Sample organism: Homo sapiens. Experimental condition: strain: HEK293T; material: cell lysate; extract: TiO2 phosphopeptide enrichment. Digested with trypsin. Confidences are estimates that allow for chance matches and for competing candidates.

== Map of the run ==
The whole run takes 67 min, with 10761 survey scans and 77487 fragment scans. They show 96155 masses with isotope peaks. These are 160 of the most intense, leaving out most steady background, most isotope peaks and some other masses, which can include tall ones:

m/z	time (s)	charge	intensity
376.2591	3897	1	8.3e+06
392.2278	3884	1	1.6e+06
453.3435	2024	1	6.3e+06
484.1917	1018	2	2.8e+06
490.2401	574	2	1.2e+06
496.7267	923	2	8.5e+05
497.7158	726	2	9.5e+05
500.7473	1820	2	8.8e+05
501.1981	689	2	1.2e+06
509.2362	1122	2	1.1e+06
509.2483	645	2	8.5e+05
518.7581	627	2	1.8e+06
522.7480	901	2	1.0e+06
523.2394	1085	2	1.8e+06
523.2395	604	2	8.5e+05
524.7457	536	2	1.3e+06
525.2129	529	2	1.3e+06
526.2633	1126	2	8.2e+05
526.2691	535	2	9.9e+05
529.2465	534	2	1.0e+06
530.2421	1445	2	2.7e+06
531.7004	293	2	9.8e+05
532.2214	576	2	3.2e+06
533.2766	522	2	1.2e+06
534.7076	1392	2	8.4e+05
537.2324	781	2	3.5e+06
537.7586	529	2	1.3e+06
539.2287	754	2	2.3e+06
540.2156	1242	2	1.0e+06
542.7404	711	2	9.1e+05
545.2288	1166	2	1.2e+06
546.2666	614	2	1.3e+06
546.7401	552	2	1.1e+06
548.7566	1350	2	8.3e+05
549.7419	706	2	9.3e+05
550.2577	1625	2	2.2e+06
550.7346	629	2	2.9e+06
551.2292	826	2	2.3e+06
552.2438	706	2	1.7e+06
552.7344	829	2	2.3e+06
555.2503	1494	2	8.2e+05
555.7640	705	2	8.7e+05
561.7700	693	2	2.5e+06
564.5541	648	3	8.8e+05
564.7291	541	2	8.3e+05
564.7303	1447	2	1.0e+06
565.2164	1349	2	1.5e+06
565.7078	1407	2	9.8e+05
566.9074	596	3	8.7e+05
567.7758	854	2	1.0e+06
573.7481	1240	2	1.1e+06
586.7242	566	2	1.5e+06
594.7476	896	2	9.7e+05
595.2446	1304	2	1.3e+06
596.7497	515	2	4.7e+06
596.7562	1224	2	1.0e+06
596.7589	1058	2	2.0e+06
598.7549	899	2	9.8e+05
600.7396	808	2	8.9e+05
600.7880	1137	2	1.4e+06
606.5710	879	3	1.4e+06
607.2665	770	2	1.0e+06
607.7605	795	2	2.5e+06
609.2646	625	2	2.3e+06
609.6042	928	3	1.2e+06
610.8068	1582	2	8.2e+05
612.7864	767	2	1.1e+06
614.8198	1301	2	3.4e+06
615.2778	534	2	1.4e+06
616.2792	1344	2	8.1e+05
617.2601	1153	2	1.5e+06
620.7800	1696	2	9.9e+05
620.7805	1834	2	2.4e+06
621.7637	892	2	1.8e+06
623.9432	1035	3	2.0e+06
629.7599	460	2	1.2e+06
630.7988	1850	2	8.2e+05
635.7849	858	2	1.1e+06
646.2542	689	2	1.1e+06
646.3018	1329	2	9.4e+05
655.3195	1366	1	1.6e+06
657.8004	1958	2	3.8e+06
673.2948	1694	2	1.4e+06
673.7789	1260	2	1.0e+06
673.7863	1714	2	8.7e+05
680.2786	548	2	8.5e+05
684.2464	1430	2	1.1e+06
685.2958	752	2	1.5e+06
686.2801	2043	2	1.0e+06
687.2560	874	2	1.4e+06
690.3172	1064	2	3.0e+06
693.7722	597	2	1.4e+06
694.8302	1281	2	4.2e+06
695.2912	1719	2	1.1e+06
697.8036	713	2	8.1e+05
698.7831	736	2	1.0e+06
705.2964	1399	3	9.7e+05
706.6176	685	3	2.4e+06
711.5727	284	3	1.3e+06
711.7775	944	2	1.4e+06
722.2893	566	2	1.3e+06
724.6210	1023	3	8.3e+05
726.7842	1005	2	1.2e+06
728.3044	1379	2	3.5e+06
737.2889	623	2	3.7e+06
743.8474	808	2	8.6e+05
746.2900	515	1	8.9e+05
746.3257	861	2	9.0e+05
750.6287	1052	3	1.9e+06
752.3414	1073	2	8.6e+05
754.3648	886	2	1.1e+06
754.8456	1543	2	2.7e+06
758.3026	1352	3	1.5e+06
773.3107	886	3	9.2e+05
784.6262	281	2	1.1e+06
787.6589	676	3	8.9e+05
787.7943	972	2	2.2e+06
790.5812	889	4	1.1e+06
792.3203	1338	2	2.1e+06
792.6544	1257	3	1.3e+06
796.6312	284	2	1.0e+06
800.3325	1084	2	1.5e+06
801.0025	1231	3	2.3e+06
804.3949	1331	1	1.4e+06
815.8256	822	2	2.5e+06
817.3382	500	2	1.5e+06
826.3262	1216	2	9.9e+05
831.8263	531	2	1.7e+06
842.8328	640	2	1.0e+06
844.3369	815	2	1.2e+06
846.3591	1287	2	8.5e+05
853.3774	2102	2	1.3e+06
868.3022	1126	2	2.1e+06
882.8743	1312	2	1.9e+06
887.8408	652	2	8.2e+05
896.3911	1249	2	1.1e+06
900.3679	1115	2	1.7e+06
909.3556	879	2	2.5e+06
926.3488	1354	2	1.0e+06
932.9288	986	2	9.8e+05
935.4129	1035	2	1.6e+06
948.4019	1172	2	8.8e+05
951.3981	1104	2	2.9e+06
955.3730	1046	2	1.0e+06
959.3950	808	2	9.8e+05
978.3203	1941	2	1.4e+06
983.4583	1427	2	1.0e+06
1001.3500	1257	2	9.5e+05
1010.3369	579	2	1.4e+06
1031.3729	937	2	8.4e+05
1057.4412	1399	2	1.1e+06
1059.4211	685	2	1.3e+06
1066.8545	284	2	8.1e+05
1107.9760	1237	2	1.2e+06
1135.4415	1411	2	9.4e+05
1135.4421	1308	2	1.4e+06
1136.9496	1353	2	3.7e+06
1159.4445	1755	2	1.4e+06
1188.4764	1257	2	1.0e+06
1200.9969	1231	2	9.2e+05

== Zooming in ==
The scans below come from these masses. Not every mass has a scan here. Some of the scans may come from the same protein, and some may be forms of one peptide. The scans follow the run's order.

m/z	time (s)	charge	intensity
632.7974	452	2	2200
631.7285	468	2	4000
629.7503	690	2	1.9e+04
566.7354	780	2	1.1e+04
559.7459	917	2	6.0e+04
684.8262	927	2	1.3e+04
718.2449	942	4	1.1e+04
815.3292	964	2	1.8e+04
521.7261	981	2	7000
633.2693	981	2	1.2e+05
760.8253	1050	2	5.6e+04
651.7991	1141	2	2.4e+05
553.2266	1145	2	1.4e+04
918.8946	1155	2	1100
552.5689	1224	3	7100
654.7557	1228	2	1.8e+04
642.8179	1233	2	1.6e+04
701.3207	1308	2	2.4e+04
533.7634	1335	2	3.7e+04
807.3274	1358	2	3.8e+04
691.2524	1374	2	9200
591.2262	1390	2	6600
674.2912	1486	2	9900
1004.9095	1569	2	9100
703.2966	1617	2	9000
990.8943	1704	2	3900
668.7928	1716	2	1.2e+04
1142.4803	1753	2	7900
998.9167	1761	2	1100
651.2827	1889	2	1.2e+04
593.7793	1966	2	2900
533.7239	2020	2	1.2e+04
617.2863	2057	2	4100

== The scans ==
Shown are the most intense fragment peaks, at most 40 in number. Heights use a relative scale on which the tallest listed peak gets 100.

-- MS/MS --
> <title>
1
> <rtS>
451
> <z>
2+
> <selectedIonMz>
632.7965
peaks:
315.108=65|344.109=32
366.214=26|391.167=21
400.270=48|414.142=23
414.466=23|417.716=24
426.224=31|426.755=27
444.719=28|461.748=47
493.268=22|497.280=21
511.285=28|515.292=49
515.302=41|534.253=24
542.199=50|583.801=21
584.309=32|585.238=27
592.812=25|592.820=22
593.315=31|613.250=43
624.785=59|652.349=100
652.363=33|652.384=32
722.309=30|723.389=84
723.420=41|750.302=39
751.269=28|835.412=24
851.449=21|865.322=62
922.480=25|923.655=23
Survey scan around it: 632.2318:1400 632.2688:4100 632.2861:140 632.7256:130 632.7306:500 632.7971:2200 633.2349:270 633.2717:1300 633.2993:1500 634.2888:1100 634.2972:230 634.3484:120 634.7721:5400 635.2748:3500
Ranked matches:
1) Y[+79.9663]VAQAHDKPR [99%]
Protein: Heat shock protein 75 kDa, mitochondrial (TRAP1, Q12931)
Matched peaks: 400.270: y3+, 515.292: y4+, 652.349: y5+, 723.389: y6+, 851.449: y7+, 426.224: y7++, 922.480: y8+, 461.748: y8++, 511.285: y9++, 414.142: b3+, 542.199: b4+, 613.250: b5+, 750.302: b6+, 865.322: b7+, 497.280: y4-H2O+, 417.716: y7-NH3++, 315.108: a2+, 583.801: prec-H3PO4++

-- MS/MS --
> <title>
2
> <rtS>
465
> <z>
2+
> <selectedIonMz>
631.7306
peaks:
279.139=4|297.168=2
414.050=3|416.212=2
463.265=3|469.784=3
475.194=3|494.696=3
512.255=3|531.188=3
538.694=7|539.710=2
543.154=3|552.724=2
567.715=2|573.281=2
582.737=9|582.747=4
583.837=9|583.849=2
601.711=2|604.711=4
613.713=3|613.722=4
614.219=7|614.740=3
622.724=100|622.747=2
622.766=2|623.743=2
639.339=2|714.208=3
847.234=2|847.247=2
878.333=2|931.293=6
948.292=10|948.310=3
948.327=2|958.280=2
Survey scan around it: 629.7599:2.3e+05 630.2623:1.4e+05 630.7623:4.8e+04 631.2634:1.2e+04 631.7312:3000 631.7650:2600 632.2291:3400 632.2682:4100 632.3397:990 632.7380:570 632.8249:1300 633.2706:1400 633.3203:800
Ranked matches:
1) EGKTDY[+79.9663]Y[+79.9663]AR [90%]
Protein: Large ribosomal subunit protein uL18 (RPL5, P46777)
Matched peaks: 847.247: y5+, 948.292: y6+, 538.694: y7++, 416.212: b4+, 714.208: y4-H2O+, 582.737: prec-H3PO4++, 622.724: prec-H2O++

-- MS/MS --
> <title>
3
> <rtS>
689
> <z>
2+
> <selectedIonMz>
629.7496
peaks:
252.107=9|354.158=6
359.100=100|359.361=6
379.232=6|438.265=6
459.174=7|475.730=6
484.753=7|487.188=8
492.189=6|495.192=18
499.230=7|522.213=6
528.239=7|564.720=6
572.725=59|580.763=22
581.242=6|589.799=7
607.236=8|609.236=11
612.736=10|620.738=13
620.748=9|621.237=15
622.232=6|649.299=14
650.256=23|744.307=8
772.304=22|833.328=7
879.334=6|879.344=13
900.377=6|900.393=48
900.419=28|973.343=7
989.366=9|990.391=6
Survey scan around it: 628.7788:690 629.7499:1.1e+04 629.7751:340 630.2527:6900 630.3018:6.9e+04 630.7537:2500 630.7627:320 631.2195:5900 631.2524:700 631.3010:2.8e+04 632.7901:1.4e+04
Ranked matches:
1) RRESY[+79.9663]S[+79.9663]TTV [30%]
2) RRESY[+79.9663]STT[+79.9663]V [20%]
3) RRESY[+79.9663]ST[+79.9663]TV [15%]
4) RRES[+79.9663]Y[+79.9663]STTV [10%]
Protein: Ecotropic viral integration site 5 protein homolog (EVI5, O60447), if the peptide is right
Matched peaks (first sequence): 487.188: y4+, 772.304: b5+, 522.213: b8-H3PO4++, 580.763: prec-H3PO4++, 620.738: prec-H2O++, 621.237: prec-NH3++

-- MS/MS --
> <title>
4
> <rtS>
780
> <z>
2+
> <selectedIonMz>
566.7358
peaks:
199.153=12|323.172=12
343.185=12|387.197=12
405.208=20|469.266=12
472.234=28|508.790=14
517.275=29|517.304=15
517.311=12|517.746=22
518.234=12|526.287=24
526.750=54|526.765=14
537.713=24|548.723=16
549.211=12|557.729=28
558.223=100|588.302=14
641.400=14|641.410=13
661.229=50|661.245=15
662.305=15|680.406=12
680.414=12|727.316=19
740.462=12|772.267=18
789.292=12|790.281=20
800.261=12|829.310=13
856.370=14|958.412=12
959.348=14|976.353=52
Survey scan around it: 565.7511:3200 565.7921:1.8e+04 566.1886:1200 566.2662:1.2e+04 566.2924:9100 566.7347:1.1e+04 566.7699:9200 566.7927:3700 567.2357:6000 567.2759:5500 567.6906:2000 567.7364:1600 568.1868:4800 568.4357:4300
Ranked matches:
1) RWEGGY[+79.9663]ER [98%]
Protein: General transcription factor IIH subunit 2-like protein (GTF2H2C, Q6P1K8) (or a close relative)
Matched peaks: 661.229: y5+, 790.281: y6+, 976.353: y7+, 343.185: b2+, 472.234: b3+, 829.310: b6+, 772.267: y6-H2O+, 959.348: y7-NH3+, 517.746: prec-H3PO4++, 557.729: prec-H2O++, 558.223: prec-NH3++

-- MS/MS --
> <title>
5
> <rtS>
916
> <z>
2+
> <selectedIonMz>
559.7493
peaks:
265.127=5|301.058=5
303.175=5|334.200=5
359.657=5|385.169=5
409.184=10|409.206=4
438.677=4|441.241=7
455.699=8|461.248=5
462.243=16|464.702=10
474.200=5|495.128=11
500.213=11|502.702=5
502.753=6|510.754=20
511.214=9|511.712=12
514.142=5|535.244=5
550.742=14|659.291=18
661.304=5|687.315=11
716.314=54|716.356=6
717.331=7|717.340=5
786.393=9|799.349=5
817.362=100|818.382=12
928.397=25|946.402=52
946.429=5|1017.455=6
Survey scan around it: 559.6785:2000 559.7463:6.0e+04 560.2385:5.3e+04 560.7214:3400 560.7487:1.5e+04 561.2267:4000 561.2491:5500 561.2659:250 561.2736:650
Ranked matches:
1) TAETGY[+79.9663]IQR [99%]
Protein: DNA-directed RNA polymerase II subunit RPB1 (POLR2A, P24928)
Matched peaks: 303.175: y2+, 659.291: y4+, 716.314: y5+, 817.362: y6+, 409.184: y6++, 946.402: y7+, 799.349: y6-H2O+, 928.397: y7-H2O+, 464.702: y7-H2O++, 500.213: y8-H2O++, 385.169: b4-H2O+, 510.754: prec-H3PO4++, 550.742: prec-H2O++, 301.058: int(GY[+79.9663])

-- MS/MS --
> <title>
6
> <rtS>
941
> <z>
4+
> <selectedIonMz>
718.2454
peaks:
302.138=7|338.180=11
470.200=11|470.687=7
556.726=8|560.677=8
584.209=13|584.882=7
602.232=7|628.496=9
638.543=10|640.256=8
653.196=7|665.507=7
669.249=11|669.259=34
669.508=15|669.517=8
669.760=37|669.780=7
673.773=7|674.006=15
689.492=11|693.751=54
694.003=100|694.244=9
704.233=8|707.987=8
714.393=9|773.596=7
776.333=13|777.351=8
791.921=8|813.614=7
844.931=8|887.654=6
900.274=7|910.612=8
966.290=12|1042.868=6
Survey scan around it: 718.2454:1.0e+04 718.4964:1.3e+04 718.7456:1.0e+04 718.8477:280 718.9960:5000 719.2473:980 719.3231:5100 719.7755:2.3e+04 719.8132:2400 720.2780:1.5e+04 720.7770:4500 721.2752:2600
Ranked matches: not identified

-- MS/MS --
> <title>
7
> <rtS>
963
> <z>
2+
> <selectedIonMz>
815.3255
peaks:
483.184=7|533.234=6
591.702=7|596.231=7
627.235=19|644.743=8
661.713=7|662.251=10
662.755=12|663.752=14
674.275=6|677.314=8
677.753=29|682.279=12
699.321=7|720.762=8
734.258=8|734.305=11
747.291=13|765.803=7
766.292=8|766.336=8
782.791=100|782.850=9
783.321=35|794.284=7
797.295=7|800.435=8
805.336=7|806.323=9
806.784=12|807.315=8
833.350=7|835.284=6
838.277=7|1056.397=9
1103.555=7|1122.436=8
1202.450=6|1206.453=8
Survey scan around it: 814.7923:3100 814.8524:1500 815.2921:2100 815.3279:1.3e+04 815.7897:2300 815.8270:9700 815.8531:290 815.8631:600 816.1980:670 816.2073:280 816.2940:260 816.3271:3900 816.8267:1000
Ranked matches:
1) YLM[+15.9949]EEDEDAY[+79.9663]KK [90%]
Protein: Large ribosomal subunit protein uL18 (RPL5, P46777)
Matched peaks: 833.350: y6+, 1206.453: y9+, 682.279: b5+, 797.295: b6+, 766.336: prec-H3PO4++, 783.321: prec-CH4SO++, 806.323: prec-H2O++

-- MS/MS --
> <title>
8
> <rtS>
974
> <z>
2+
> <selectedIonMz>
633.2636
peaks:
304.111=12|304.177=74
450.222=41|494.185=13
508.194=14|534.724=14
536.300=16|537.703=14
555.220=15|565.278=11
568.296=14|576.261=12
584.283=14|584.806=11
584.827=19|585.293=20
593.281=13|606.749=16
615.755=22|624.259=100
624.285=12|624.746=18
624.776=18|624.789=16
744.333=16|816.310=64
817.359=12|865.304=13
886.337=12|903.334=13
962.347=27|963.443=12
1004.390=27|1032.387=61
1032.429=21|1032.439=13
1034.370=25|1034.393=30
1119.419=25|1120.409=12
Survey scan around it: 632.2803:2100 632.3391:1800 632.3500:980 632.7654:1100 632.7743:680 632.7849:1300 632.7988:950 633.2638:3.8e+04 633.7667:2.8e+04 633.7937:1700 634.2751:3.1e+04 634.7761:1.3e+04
Ranked matches:
1) RFPGY[+79.9663]DSESK [99%]
Protein: Large ribosomal subunit protein uL18 (RPL5, P46777)
Matched peaks: 450.222: y4+, 865.304: y7+, 962.347: y8+, 555.220: y9++, 304.177: b2+, 816.310: b6+, 903.334: b7+, 1032.387: b8+, 1119.419: b9+, 1004.390: a8+, 584.283: prec-H3PO4++, 624.259: prec-H2O++, 624.746: prec-NH3++

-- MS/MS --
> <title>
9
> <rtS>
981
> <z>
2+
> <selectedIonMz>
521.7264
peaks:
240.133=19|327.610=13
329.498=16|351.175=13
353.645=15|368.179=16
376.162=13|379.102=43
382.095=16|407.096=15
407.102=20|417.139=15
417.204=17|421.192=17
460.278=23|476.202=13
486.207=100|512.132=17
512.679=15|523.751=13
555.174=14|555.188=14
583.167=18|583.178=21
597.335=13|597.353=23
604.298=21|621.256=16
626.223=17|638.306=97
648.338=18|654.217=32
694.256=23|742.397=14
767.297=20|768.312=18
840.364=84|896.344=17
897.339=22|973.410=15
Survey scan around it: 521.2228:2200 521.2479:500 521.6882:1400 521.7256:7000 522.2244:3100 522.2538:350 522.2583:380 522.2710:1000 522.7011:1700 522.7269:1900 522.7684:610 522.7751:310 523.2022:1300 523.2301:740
Ranked matches:
1) AMY[+79.9663]HALEK [99%]
Protein: DNA (cytosine-5)-methyltransferase 3B (DNMT3B, Q9UBC3)
Matched peaks: 460.278: y4+, 597.335: y5+, 840.364: y6+, 486.207: y7++, 583.178: b4+, 654.217: b5+, 327.610: b5++, 767.297: b6+, 896.344: b7+

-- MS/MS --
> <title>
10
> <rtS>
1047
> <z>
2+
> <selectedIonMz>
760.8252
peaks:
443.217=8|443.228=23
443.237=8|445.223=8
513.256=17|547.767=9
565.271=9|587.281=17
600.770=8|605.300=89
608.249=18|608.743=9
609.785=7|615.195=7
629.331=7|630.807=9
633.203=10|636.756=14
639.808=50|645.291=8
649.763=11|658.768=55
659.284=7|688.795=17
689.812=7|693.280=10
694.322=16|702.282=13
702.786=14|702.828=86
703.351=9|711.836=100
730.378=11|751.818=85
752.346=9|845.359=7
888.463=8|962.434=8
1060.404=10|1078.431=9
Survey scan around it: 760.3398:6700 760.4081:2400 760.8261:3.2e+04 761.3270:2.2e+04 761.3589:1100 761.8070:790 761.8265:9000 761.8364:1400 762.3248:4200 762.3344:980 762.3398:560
Ranked matches:
1) GSS[+79.9663]PSHSATSVHTSV [85%]
2) GSSPS[+79.9663]HSATSVHTSV [10%]
Protein: Phosphatidylinositol-3-phosphate phosphatase MTMR1 (MTMR1, Q13613)
Matched peaks (first sequence): 443.228: y4+, 629.331: y6+, 730.378: y7+, 888.463: y9+, 513.256: y10++, 605.300: y12++, 688.795: y13++, 633.203: b6+, 1078.431: b11+, 608.249: b12++, 658.768: b13++, 702.282: b14++, 547.767: y11-H2O++, 639.808: y13-H3PO4++, 615.195: b6-H2O+, 1060.404: b11-H2O+, 609.785: b13-H3PO4++, 649.763: b13-H2O++, 693.280: b14-H2O++, 711.836: prec-H3PO4++, 751.818: prec-H2O++, 702.786: b14++ iso1

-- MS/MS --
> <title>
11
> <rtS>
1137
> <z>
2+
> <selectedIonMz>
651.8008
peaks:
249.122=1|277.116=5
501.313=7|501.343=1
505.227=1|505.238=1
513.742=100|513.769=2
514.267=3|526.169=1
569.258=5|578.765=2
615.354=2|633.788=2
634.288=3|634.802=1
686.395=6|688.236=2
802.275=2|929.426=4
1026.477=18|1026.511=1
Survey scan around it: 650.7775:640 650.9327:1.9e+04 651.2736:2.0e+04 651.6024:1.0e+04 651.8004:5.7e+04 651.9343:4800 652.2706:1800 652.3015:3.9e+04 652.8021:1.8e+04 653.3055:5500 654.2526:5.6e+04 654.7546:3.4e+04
Ranked matches:
1) FEPY[+79.9663]ANPTKR [99%]
Protein: Heterogeneous nuclear ribonucleoprotein M (HNRNPM, P52272)
Matched peaks: 501.313: y4+, 615.354: y5+, 686.395: y6+, 929.426: y7+, 1026.477: y8+, 513.742: y8++, 277.116: b2+, 688.236: b5+, 802.275: b6+, 505.227: y8-NH3++, 569.258: y9-H2O++, 249.122: a2+, 526.169: int(PY[+79.9663]AN)

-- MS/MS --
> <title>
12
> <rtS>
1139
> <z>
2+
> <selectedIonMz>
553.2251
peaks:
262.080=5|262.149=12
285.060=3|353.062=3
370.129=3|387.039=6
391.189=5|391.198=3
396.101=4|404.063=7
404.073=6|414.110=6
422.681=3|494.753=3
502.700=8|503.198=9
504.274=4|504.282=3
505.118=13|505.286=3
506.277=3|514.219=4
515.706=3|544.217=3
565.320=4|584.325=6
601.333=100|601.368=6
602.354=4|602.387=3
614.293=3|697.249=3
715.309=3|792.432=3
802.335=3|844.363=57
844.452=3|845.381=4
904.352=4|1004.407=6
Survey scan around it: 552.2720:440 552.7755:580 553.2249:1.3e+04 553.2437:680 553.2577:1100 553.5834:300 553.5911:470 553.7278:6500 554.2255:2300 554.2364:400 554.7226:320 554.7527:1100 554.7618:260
Ranked matches:
1) TC[+57.0215]Y[+79.9663]PLESR [99%]
Protein: Nuclear mitotic apparatus protein 1 (NUMA1, Q14980)
Matched peaks: 262.149: y2+, 391.198: y3+, 504.274: y4+, 601.333: y5+, 844.363: y6+, 422.681: y6++, 1004.407: y7+, 502.700: y7++, 505.118: b3+, 697.249: b5-H2O+, 544.217: prec-H2O++, 503.198: y7++ iso1

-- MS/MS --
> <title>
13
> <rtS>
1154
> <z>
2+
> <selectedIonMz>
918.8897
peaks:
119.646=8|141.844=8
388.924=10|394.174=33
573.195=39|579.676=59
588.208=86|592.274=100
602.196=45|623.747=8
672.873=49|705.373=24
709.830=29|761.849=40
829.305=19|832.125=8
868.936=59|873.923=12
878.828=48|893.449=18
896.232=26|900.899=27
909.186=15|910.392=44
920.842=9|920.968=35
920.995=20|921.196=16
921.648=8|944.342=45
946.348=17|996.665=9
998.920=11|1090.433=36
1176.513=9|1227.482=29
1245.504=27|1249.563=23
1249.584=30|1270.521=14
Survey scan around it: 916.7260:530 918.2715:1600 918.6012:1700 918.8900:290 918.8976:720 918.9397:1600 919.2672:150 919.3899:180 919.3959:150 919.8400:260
Ranked matches:
1) KTY[+79.9663]DPSGDSTLPTC[+57.0215]SK [75%]
Protein: Nucleolar protein 58 (NOP58, Q9Y2X3), if the peptide is right
Matched peaks: 394.174: y3+, 592.274: y5+, 705.373: y6+, 893.449: y8+, 1249.563: y12+, 588.208: b4+, 829.305: b7+, 944.342: b8+, 1245.504: b11+, 1227.482: b11-H2O+, 910.392: prec-NH3++

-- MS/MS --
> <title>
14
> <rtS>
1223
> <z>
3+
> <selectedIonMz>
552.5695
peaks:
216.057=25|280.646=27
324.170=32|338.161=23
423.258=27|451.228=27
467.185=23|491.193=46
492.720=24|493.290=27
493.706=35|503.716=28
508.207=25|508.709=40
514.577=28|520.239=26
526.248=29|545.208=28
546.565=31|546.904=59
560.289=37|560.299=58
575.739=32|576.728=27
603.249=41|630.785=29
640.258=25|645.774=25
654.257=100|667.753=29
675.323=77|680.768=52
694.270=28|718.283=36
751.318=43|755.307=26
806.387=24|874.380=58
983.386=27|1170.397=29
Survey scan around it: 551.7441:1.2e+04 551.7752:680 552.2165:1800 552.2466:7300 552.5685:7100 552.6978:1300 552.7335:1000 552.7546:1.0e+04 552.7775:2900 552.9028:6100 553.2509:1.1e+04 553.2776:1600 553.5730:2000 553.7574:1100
Ranked matches:
1) HLAEHSPY[+79.9663]YEAMK [95%]
2) HLAEHSPYY[+79.9663]EAMK [5%]
Protein: Heat shock protein 75 kDa, mitochondrial (TRAP1, Q12931)
Matched peaks (first sequence): 491.193: y7++, 603.249: y9++, 667.753: y10++, 451.228: b4+, 675.323: b6+, 338.161: b6++, 508.207: b8++, 654.257: b10++, 755.307: b12++, 694.270: y11-H2O++, 751.318: y12-NH3++, 680.768: b11-H2O++, 546.565: prec-H2O+++, 546.904: prec-NH3+++

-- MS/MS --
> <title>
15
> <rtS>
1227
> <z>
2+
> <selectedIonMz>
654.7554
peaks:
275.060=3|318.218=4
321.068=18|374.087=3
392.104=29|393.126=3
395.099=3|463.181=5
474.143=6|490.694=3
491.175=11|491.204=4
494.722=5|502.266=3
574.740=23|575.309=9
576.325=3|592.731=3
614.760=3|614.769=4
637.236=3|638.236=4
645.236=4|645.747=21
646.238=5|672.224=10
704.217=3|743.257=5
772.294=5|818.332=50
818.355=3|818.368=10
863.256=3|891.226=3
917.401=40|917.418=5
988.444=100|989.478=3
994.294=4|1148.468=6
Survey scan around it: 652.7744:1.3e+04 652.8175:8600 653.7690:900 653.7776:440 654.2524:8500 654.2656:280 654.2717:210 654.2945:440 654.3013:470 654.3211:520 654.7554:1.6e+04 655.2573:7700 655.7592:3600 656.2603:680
Ranked matches:
1) C[+57.0215]C[+57.0215]AVY[+79.9663]EEAVK [99%]
Protein: U3 small nucleolar RNA-associated protein 6 homolog (UTP6, Q9NYH9)
Matched peaks: 575.309: y5+, 818.332: y6+, 917.401: y7+, 988.444: y8+, 494.722: y8++, 1148.468: y9+, 574.740: y9++, 321.068: b2+, 392.104: b3+, 491.175: b4+, 863.256: b6+, 463.181: a4+, 645.747: prec-H2O++, 646.238: prec-NH3++

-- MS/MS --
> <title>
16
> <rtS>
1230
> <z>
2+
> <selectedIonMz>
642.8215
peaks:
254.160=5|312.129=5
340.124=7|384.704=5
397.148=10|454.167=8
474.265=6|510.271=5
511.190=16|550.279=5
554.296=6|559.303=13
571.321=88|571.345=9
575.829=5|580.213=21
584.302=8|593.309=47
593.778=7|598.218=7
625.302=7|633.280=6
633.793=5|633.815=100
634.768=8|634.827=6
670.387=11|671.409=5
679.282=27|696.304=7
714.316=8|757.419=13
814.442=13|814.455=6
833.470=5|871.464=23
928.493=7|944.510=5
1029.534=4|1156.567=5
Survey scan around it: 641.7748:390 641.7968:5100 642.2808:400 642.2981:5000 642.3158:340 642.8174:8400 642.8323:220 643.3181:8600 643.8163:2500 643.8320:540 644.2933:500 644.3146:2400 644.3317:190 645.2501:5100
Ranked matches:
1) QGGGGGGGSVPGIER [99%]
Protein: Heterogeneous nuclear ribonucleoprotein M (HNRNPM, P52272)
Matched peaks: 474.265: y4+, 571.321: y5+, 670.387: y6+, 757.419: y7+, 814.442: y8+, 871.464: y9+, 928.493: y10+, 550.279: y13++, 1156.567: y14+, 714.316: b10+, 554.296: y5-NH3+, 340.124: b5-NH3+, 397.148: b6-NH3+, 454.167: b7-NH3+, 511.190: b8-NH3+, 598.218: b9-NH3+, 696.304: b10-H2O+, 633.815: prec-H2O++

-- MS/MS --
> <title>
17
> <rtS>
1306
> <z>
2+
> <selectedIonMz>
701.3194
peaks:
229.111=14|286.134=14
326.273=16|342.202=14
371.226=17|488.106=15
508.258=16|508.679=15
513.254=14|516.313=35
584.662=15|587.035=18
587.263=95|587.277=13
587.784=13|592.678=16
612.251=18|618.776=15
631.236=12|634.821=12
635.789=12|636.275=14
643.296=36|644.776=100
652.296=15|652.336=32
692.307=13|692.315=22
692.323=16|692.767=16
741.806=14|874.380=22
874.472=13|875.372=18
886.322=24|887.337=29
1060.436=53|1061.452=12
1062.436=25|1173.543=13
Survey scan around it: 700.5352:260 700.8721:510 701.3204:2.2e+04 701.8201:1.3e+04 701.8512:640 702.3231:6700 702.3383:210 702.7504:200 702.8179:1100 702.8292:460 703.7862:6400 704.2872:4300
Ranked matches:
1) LDLGEDY[+79.9663]PSGKK [99%]
Protein: ATP-dependent RNA helicase DHX15 (DHX15, O43143)
Matched peaks: 516.313: y5+, 1060.436: y9+, 587.263: y10++, 644.776: y11++, 342.202: b3+, 643.296: b6+, 886.322: b7+, 652.336: prec-H3PO4++, 692.315: prec-H2O++, 488.106: int(EDY[+79.9663])

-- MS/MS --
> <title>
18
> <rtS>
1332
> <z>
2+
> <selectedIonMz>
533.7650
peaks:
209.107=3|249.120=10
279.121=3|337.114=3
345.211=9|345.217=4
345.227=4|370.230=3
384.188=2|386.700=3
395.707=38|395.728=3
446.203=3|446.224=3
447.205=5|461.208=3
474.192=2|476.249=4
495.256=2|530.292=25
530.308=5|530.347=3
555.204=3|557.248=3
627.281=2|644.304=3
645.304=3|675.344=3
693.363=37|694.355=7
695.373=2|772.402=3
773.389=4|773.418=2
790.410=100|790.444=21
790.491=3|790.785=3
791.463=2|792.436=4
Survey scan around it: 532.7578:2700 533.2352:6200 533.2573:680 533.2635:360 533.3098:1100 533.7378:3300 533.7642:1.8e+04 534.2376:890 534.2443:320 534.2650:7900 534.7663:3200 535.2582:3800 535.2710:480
Against scan 11, the neutral mass is about 236.07 Da lighter. Moved by the same mass, divided by the ion's charge: that scan's y7+ to 693.363 (y6+ here), y8+ to 790.410 (y7+ here), y8++ to 395.707 (y7++ here).
Ranked matches:
1) FEPYANPTK [99%]
Protein: Heterogeneous nuclear ribonucleoprotein M (HNRNPM, P52272)
Matched peaks: 345.211: y3+, 530.292: y5+, 693.363: y6+, 790.410: y7+, 395.707: y7++, 675.344: y6-H2O+, 772.402: y7-H2O+, 773.389: y7-NH3+, 386.700: y7-H2O++, 249.120: a2+, 384.188: int(ANPT), 446.203: int(PYAN), 644.304: int(PYANPT)

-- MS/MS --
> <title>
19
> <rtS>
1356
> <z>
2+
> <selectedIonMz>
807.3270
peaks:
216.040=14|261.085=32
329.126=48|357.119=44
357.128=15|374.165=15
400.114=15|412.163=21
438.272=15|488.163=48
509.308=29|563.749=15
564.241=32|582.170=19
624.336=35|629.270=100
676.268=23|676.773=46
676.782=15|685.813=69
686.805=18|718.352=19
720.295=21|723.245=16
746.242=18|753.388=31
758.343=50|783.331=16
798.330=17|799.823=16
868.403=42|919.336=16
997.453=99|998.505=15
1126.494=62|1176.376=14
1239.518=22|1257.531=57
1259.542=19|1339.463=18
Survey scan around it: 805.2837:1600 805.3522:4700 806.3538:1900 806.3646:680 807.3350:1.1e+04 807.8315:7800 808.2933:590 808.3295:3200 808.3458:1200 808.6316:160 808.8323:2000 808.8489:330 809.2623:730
Ranked matches:
1) Y[+79.9663]LMEEDEDAYKK [99%]
Protein: Large ribosomal subunit protein uL18 (RPL5, P46777)
Matched peaks: 438.272: y3+, 509.308: y4+, 624.336: y5+, 753.388: y6+, 868.403: y7+, 997.453: y8+, 1126.494: y9+, 563.749: y9++, 1257.531: y10+, 629.270: y10++, 685.813: y11++, 357.119: b2+, 488.163: b3+, 746.242: b5+, 1176.376: b9+, 1339.463: b10+, 1239.518: y10-H2O+, 216.040: a1+, 329.126: a2+, 758.343: prec-H3PO4++, 798.330: prec-H2O++

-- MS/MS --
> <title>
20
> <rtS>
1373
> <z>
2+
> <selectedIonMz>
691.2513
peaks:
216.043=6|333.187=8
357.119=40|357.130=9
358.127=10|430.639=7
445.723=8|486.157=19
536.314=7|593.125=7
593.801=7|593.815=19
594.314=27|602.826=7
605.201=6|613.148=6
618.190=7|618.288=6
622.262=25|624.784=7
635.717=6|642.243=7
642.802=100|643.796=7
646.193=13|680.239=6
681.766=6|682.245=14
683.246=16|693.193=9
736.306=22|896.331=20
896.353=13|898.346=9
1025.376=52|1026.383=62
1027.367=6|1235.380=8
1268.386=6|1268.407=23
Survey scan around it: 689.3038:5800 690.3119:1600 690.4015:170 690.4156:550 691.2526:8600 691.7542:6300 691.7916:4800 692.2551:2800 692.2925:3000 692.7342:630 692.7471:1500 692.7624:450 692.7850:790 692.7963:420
Ranked matches:
1) LY[+79.9663]EC[+57.0215]NEC[+57.0215]WK [99%]
Protein: Zinc finger protein 620 (ZNF620, Q6ZNG0)
Matched peaks: 333.187: y2+, 622.262: y4+, 736.306: y5+, 896.331: y6+, 1025.376: y7+, 1268.407: y8+, 357.119: b2+, 486.157: b3+, 646.193: b4+, 1235.380: b8+, 682.245: prec-H2O++, 216.043: imm(Y(ph)), 1026.383: y7+ iso1

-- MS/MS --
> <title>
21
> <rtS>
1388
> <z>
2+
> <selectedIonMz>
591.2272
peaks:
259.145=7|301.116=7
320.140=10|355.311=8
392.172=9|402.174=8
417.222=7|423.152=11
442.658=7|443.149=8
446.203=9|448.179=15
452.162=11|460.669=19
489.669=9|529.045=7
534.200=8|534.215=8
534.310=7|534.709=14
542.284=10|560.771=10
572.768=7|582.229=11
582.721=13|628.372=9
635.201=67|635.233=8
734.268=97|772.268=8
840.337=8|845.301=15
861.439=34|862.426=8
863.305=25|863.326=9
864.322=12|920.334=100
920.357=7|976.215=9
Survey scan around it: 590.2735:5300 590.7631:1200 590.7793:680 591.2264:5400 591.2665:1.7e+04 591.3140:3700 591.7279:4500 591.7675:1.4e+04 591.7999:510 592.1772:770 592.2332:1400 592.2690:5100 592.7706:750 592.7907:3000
Ranked matches:
1) GGFGEVY[+79.9663]GC[+57.0215]R [99%]
Protein: Beta-adrenergic receptor kinase 1 (GRK2, P25098) (or a close relative)
Matched peaks: 392.172: y3+, 635.201: y4+, 734.268: y5+, 863.305: y6+, 920.334: y7+, 460.669: y7++, 534.200: y8++, 448.179: b5+, 845.301: y6-H2O+, 423.152: y6-H2O++, 452.162: y7-NH3++, 772.268: b7-H2O+, 582.229: prec-H2O++, 582.721: prec-NH3++

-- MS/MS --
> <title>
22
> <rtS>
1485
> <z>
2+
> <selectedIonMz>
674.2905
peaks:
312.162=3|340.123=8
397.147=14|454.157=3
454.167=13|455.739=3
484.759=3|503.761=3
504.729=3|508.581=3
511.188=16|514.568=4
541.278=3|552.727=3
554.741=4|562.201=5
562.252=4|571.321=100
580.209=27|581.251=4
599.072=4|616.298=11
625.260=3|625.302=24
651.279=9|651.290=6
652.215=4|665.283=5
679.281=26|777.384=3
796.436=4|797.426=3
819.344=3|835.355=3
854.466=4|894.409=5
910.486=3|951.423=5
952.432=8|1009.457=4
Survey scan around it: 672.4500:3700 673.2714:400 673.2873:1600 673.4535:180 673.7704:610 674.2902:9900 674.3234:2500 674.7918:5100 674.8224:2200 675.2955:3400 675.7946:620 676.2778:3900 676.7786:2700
Ranked matches:
1) [-17.0265]-QGGGGGGGS[+79.9663]VPGIER [99%]
Protein: Heterogeneous nuclear ribonucleoprotein M (HNRNPM, P52272)
Matched peaks: 571.321: y5+, 894.409: y8+, 951.423: y9+, 504.729: y10++, 340.123: b5+, 397.147: b6+, 454.167: b7+, 511.188: b8+, 796.436: y8-H3PO4+, 910.486: y10-H3PO4+, 455.739: y10-H3PO4++, 541.278: y13-H3PO4++, 581.251: y13-H2O++, 580.209: b9-H3PO4+, 679.281: b10-H3PO4+, 625.302: prec-H3PO4++, 665.283: prec-H2O++

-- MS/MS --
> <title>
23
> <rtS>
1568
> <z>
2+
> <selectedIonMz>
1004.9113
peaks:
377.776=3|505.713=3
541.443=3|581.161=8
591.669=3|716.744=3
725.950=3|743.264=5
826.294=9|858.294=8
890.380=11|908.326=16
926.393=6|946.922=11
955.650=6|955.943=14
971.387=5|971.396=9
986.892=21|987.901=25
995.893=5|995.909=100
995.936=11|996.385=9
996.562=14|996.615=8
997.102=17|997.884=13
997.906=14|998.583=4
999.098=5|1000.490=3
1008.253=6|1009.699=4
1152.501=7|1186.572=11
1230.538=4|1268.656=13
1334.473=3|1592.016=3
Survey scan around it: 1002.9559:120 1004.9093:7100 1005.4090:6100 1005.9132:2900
Ranked matches:
1) ETGGTY[+79.9663]HVILDESHY[+79.9663]K [35%]
2) ETGGTY[+79.9663]HVILDES[+79.9663]HYK [10%]
3) ETGGT[+79.9663]YHVILDESHY[+79.9663]K [5%]
Protein: General transcription factor IIH subunit 2-like protein (GTF2H2C, Q6P1K8) (or a close relative), if the peptide is right
Matched peaks (first sequence): 743.264: y5+, 858.294: y6+, 971.387: y7+, 995.909: prec-H2O++, 996.385: prec-NH3++

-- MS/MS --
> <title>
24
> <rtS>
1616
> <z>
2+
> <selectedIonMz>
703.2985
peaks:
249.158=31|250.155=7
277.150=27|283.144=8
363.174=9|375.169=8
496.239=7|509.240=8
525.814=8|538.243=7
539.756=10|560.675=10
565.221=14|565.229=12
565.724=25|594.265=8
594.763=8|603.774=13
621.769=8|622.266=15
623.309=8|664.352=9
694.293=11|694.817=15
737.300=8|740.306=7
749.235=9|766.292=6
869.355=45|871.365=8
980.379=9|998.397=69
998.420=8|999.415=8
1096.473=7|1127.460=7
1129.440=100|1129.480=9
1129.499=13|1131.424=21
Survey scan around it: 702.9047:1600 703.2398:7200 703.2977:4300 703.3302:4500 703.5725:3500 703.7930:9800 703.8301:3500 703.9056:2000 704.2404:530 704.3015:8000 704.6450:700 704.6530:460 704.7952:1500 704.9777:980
Ranked matches:
1) YLMEEDEDAYK [99%]
Protein: Large ribosomal subunit protein uL18 (RPL5, P46777)
Matched peaks: 496.239: y4+, 740.306: y6+, 869.355: y7+, 998.397: y8+, 1129.440: y9+, 565.221: y9++, 621.769: y10++, 277.150: b2+, 980.379: y8-H2O+, 249.158: a2+, 694.293: prec-H2O++

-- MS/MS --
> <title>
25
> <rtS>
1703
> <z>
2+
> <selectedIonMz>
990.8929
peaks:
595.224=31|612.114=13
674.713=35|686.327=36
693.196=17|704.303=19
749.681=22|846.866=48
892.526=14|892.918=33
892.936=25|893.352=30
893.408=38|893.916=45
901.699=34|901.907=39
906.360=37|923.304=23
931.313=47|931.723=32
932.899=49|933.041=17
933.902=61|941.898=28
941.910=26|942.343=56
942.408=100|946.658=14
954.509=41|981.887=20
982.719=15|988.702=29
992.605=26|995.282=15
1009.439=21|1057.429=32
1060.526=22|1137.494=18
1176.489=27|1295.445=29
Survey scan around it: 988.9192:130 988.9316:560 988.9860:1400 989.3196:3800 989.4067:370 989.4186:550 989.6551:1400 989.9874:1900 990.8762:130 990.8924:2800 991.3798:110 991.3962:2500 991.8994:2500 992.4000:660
Ranked matches: unassigned

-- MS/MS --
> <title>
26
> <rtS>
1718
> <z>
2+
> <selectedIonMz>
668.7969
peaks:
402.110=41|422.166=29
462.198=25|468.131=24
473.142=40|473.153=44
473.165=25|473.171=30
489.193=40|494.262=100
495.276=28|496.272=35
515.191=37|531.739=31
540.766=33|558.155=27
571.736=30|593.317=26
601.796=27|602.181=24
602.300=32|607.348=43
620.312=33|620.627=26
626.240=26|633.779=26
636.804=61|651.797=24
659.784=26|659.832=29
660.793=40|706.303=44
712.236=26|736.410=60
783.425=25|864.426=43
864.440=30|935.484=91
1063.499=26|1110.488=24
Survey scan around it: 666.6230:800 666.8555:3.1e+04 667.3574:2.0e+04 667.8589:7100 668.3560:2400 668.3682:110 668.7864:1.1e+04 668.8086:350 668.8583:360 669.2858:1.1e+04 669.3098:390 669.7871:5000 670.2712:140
Ranked matches:
1) ASY[+79.9663]AEQLSM[+15.9949]LK [98%]
Protein: Nuclear mitotic apparatus protein 1 (NUMA1, Q14980)
Matched peaks: 494.262: y4+, 607.348: y5+, 864.440: y7+, 935.484: y8+, 402.110: b3+, 473.142: b4+, 602.181: b5+, 712.236: b6-H2O+, 659.784: prec-H2O++

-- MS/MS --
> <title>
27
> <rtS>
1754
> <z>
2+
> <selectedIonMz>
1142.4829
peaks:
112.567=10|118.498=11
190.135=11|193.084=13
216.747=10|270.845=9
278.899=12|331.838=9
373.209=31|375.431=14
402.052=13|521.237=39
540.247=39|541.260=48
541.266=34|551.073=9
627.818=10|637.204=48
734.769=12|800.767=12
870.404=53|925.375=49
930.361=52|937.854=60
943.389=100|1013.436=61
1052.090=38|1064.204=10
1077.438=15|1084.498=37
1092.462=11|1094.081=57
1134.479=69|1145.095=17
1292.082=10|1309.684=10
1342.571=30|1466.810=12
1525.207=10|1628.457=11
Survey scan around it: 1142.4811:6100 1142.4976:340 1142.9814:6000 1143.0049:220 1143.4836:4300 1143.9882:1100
Ranked matches:
1) EEPLSEEEPC[+57.0215]TSTAIAS[+79.9663]PEK [55%]
Protein: Nucleolar protein 58 (NOP58, Q9Y2X3), if the peptide is right
Matched peaks: 373.209: y3+, 1084.498: y10+, 1013.436: y18++, 943.389: b8+, 925.375: b8-H2O+

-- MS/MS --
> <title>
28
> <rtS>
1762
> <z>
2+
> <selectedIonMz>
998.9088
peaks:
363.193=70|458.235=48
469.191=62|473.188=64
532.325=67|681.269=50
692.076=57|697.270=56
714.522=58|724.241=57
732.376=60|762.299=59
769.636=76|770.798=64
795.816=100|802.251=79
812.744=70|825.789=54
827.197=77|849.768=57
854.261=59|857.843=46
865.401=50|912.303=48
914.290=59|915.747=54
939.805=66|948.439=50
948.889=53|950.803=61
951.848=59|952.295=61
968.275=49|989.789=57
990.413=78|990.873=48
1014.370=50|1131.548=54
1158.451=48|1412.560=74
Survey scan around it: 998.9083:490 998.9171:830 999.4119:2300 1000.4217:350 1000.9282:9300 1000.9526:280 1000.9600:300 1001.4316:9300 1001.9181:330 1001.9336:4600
Ranked matches:
1) LDVEEPDSANSS[+79.9663]FYSTR [25%]
2) LDVEEPDSANS[+79.9663]SFYSTR [15%]
3) LDVEEPDSANSSFYS[+79.9663]TR [10%]
Protein: Nuclear mitotic apparatus protein 1 (NUMA1, Q14980), if the peptide is right
Matched peaks (first sequence): 363.193: y3+, 770.798: y13++, 697.270: y12-H2O++, 762.299: y13-NH3++, 990.413: prec-NH3++

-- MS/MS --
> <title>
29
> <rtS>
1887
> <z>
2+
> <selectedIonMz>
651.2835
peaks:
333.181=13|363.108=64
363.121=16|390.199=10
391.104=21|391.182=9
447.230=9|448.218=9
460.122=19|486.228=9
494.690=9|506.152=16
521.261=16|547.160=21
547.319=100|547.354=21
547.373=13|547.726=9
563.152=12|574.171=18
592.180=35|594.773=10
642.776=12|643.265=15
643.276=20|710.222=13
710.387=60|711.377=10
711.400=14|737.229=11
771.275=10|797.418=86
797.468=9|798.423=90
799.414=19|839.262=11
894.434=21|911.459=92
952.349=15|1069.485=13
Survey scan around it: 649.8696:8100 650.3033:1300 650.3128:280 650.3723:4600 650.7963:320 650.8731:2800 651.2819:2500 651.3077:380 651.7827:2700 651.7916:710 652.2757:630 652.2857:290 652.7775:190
Ranked matches:
1) Y[+79.9663]FNSYTLTGR [90%]
Protein: ATP synthase F(0) complex subunit k, mitochondrial (ATP5MK, Q96IX5)
Matched peaks: 547.319: y5+, 710.387: y6+, 797.418: y7+, 911.459: y8+, 391.104: b2+, 592.180: b4+, 390.199: y7-H2O++, 894.434: y8-NH3+, 447.230: y8-H2O++, 521.261: y9-NH3++, 574.171: b4-H2O+, 737.229: b5-H2O+, 839.262: b6-NH3+, 952.349: b7-NH3+, 363.108: a2+, 642.776: prec-NH3++

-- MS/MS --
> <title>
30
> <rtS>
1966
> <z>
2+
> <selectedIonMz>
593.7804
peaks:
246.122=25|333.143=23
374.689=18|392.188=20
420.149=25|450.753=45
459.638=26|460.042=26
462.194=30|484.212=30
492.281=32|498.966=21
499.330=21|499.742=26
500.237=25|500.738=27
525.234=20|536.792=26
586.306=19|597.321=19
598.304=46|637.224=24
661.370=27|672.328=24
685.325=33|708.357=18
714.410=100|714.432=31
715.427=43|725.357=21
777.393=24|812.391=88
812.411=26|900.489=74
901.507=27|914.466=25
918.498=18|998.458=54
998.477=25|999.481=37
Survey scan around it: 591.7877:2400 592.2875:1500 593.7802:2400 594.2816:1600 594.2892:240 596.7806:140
Ranked matches:
1) STWSQLS[+79.9663]AVK [99%]
Protein: Rho guanine nucleotide exchange factor 26 (ARHGEF26, Q96DR7)
Matched peaks: 484.212: y4+, 725.357: y6+, 812.391: y7+, 998.477: y8+, 499.742: y8++, 462.194: b4+, 499.330: y5-H3PO4+, 714.410: y7-H3PO4+, 900.489: y8-H3PO4+, 450.753: y8-H3PO4++, 685.325: b6-H2O+

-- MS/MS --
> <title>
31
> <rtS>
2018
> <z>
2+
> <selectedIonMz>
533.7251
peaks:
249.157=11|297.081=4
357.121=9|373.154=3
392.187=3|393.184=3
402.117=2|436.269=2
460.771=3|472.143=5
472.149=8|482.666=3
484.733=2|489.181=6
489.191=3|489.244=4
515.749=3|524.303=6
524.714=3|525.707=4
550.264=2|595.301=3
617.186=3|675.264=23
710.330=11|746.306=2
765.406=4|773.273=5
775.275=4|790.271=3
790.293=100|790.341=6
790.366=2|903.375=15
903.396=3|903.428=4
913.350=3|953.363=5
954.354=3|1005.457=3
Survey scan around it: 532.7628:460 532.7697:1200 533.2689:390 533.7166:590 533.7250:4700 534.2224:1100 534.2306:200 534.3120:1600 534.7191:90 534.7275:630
Ranked matches:
1) YLDWAY[+79.9663]R [99%]
Protein: U3 small nucleolar RNA-associated protein 6 homolog (UTP6, Q9NYH9)
Matched peaks: 489.181: y3+, 675.264: y4+, 790.293: y5+, 903.375: y6+, 392.187: b3+, 773.273: y5-NH3+, 249.157: a2+, 484.733: prec-H3PO4++, 524.714: prec-H2O++

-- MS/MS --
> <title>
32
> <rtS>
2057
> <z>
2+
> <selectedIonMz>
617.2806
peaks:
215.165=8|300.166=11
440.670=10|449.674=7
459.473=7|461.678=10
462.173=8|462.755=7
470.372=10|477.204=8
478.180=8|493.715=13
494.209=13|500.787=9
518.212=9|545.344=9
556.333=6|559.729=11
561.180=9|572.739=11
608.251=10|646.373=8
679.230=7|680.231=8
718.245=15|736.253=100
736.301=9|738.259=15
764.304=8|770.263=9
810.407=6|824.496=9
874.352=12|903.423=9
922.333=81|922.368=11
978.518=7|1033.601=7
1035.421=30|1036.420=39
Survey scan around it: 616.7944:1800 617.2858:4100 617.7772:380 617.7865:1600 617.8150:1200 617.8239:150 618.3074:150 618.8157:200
Ranked matches:
1) VVLWGSDY[+79.9663]SK [90%]
Protein: Echinoderm microtubule-associated protein-like 2 (EML2, O95834)
Matched peaks: 679.230: y5+, 736.253: y6+, 922.333: y7+, 1035.421: y8+, 518.212: y8++, 718.245: y6-H2O+

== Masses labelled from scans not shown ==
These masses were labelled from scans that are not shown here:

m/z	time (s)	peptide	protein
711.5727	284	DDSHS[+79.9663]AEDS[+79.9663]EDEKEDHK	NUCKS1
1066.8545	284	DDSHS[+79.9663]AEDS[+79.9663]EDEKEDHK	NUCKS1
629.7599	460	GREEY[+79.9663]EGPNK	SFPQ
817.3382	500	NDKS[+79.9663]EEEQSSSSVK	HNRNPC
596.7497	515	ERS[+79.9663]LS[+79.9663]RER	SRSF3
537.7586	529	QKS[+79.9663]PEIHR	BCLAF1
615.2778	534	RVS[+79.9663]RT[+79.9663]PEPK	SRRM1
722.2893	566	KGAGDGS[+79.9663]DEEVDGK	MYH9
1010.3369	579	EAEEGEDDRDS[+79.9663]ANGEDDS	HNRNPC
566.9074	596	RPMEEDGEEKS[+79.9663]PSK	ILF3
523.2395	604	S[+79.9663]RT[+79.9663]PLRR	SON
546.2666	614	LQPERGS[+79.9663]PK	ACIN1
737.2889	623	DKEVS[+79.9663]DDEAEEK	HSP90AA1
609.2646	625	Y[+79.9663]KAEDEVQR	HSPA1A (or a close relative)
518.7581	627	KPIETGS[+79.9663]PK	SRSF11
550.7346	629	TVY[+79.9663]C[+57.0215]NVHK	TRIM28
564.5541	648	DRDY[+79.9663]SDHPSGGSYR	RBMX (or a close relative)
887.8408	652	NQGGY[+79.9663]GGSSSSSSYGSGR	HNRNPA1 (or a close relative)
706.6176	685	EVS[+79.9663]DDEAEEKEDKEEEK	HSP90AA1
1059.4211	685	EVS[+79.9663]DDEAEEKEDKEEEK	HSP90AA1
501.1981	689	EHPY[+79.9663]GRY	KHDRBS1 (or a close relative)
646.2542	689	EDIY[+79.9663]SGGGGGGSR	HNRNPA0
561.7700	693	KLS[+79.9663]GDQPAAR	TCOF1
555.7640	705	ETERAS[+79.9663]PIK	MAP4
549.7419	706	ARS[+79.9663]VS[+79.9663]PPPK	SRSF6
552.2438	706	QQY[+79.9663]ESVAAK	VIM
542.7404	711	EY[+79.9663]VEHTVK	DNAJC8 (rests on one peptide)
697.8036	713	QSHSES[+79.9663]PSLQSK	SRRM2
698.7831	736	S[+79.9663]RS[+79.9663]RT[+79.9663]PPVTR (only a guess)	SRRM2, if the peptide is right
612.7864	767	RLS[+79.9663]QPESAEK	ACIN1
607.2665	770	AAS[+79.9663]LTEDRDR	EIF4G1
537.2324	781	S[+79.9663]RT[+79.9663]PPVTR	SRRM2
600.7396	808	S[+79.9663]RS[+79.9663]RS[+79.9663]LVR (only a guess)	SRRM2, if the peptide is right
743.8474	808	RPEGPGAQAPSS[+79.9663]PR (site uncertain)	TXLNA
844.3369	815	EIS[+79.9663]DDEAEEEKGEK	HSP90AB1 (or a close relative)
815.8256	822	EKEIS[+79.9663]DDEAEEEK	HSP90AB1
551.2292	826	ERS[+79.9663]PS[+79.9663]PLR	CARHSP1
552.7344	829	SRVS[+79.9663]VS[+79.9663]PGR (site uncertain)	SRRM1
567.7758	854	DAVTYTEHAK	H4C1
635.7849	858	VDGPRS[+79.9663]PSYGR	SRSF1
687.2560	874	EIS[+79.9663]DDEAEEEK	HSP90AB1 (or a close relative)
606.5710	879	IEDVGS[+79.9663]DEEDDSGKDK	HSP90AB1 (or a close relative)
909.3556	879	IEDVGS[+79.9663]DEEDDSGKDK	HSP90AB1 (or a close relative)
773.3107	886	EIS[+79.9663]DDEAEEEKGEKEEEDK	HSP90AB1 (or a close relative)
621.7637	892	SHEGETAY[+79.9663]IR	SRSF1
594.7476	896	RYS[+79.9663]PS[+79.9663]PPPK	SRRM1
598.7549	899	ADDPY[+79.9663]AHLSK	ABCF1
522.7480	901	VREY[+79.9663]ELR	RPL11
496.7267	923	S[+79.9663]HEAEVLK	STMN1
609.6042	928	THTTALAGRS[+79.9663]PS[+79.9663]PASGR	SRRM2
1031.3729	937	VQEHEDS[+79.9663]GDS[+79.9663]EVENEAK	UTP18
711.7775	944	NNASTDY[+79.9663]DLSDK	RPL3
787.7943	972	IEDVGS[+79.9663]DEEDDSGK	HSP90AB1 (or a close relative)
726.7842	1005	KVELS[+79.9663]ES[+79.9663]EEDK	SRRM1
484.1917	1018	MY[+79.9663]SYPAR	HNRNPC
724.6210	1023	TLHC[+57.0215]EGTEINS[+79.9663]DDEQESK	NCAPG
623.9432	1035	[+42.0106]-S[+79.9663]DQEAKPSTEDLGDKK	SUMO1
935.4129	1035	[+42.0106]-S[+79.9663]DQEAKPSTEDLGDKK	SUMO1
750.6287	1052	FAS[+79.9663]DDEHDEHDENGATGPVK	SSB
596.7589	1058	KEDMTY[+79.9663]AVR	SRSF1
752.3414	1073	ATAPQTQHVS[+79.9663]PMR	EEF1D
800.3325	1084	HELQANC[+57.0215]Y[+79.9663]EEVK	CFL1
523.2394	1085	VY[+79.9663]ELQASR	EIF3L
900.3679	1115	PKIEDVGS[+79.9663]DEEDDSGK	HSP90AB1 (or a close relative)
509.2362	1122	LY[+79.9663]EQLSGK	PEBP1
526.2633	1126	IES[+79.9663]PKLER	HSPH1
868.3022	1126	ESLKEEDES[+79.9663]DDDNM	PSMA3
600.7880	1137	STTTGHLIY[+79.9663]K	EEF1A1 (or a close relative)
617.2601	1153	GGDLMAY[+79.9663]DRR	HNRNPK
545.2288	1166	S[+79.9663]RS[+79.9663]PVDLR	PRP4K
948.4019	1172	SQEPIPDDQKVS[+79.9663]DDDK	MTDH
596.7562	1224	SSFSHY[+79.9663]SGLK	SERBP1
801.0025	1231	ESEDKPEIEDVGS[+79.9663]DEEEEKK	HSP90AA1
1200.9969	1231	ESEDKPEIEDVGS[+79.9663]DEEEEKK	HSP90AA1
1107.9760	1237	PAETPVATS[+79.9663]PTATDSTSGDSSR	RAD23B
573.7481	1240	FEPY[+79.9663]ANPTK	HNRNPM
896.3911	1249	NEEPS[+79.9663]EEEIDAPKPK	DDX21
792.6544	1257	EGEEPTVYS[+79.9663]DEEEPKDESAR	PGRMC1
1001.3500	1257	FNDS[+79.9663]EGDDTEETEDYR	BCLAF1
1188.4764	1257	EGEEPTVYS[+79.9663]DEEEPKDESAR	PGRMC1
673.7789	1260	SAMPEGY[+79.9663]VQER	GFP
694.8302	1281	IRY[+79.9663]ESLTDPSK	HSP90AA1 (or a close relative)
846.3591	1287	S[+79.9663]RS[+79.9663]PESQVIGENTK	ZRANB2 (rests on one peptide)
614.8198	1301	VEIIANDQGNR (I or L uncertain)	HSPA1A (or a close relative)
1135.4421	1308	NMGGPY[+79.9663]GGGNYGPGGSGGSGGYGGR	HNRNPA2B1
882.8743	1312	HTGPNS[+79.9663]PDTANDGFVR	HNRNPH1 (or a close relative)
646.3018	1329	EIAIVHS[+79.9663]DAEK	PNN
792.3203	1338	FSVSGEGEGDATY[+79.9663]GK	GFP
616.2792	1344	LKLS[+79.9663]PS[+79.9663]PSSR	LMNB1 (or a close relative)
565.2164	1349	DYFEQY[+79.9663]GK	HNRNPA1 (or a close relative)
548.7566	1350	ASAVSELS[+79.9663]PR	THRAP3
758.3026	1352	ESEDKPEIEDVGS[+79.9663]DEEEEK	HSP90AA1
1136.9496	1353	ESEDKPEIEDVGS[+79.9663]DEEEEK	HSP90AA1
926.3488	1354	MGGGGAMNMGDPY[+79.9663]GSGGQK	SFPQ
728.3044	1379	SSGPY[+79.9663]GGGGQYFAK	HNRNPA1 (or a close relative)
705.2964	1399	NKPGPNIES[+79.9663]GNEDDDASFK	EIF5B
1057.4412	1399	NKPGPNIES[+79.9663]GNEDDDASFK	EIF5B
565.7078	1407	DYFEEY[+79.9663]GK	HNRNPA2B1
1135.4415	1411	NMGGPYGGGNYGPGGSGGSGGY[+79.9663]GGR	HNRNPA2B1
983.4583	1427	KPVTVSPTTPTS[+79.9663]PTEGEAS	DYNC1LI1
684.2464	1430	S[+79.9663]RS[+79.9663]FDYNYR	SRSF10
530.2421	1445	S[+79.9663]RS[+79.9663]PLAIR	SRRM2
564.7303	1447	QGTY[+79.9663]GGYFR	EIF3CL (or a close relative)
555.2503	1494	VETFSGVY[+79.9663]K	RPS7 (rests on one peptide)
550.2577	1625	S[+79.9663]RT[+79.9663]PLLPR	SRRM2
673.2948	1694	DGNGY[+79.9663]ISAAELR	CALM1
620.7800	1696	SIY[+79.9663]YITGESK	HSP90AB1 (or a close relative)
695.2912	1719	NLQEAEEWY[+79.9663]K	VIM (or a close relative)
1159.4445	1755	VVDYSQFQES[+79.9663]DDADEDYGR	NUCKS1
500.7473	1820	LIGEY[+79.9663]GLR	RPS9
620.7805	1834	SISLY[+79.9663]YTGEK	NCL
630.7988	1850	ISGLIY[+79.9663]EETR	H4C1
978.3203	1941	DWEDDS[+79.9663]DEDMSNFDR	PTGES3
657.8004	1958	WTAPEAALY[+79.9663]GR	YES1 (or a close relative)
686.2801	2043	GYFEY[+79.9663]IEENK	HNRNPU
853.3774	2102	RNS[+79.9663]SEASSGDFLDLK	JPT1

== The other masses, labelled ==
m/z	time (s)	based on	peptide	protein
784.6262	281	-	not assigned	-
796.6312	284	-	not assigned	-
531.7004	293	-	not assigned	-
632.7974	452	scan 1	Y[+79.9663]VAQAHDKPR	TRAP1
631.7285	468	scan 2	EGKTDY[+79.9663]Y[+79.9663]AR	RPL5
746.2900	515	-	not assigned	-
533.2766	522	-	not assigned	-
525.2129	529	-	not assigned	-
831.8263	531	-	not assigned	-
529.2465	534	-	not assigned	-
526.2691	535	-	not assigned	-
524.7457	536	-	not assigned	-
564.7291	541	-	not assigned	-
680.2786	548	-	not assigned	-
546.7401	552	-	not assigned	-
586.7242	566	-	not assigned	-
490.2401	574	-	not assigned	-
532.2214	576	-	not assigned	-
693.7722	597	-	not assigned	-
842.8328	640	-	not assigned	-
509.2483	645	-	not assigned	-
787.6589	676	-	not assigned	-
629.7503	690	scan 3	RRESY[+79.9663]S[+79.9663]TTV (only a guess)	EVI5, if the peptide is right
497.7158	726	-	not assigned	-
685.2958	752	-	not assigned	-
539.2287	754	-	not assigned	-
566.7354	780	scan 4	RWEGGY[+79.9663]ER	GTF2H2C (or a close relative)
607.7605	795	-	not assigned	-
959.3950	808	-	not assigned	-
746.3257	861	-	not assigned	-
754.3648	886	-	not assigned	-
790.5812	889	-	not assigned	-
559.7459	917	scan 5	TAETGY[+79.9663]IQR	POLR2A
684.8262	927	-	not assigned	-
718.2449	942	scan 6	not assigned	-
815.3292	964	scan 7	YLM[+15.9949]EEDEDAY[+79.9663]KK	RPL5
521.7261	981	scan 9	AMY[+79.9663]HALEK	DNMT3B
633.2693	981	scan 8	RFPGY[+79.9663]DSESK	RPL5
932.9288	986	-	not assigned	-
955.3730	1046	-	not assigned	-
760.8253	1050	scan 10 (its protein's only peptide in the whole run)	GSS[+79.9663]PSHSATSVHTSV (site uncertain)	MTMR1 (rests on one peptide)
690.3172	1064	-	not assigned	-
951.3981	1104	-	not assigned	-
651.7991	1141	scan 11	FEPY[+79.9663]ANPTKR	HNRNPM
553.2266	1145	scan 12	TC[+57.0215]Y[+79.9663]PLESR	NUMA1
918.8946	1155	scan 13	KTY[+79.9663]DPSGDSTLPTC[+57.0215]SK (uncertain)	NOP58, if the peptide is right
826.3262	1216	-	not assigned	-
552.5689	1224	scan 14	HLAEHSPY[+79.9663]YEAMK (site uncertain)	TRAP1
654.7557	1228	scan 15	C[+57.0215]C[+57.0215]AVY[+79.9663]EEAVK	UTP6
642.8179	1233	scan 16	QGGGGGGGSVPGIER	HNRNPM
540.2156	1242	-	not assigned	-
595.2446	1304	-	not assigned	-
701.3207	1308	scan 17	LDLGEDY[+79.9663]PSGKK	DHX15
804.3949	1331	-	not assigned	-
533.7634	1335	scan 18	FEPYANPTK	HNRNPM
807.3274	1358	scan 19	Y[+79.9663]LMEEDEDAYKK	RPL5
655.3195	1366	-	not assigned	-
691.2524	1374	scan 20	LY[+79.9663]EC[+57.0215]NEC[+57.0215]WK	ZNF620
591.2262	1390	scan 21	GGFGEVY[+79.9663]GC[+57.0215]R	GRK2 (or a close relative)
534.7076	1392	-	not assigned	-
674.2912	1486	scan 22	[-17.0265]-QGGGGGGGS[+79.9663]VPGIER	HNRNPM
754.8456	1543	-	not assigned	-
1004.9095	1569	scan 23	ETGGTY[+79.9663]HVILDESHY[+79.9663]K (only a guess)	GTF2H2C (or a close relative), if the peptide is right
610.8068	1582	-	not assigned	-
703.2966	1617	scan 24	YLMEEDEDAYK	RPL5
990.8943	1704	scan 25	not assigned	-
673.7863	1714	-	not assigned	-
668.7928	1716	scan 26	ASY[+79.9663]AEQLSM[+15.9949]LK	NUMA1
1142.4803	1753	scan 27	EEPLSEEEPC[+57.0215]TSTAIAS[+79.9663]PEK (uncertain)	NOP58, if the peptide is right
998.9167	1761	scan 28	LDVEEPDSANSS[+79.9663]FYSTR (only a guess)	NUMA1, if the peptide is right
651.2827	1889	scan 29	Y[+79.9663]FNSYTLTGR	ATP5MK
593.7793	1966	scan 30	STWSQLS[+79.9663]AVK	ARHGEF26
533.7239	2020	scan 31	YLDWAY[+79.9663]R	UTP6
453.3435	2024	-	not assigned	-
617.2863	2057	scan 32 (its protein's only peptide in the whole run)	VVLWGSDY[+79.9663]SK	EML2 (rests on one peptide)
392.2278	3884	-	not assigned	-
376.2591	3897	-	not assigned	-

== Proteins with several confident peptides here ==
- Scans 1 and 14: 2 peptides of Heat shock protein 75 kDa, mitochondrial (TRAP1, Q12931). These scans cover residues 317-326 and 506-518 of its 704 residues.
- Scans 2, 7, 8, 19 and 24: 4 peptides of Large ribosomal subunit protein uL18 (RPL5, P46777). These scans cover residues 25-33, 179-188 and 210-221 of its 297 residues.
- Scans 11, 16, 18 and 22: 3 peptides of Heterogeneous nuclear ribonucleoprotein M (HNRNPM, P52272). These scans cover residues 61-70 and 389-403 of its 730 residues.
- Scans 12 and 26: 2 peptides of Nuclear mitotic apparatus protein 1 (NUMA1, Q14980). These scans cover residues 1431-1441 and 1936-1943 of its 2115 residues. Scan 28 may belong here too.
- Scans 15 and 31: 2 peptides of U3 small nucleolar RNA-associated protein 6 homolog (UTP6, Q9NYH9). These scans cover residues 309-318 and 480-486 of its 597 residues.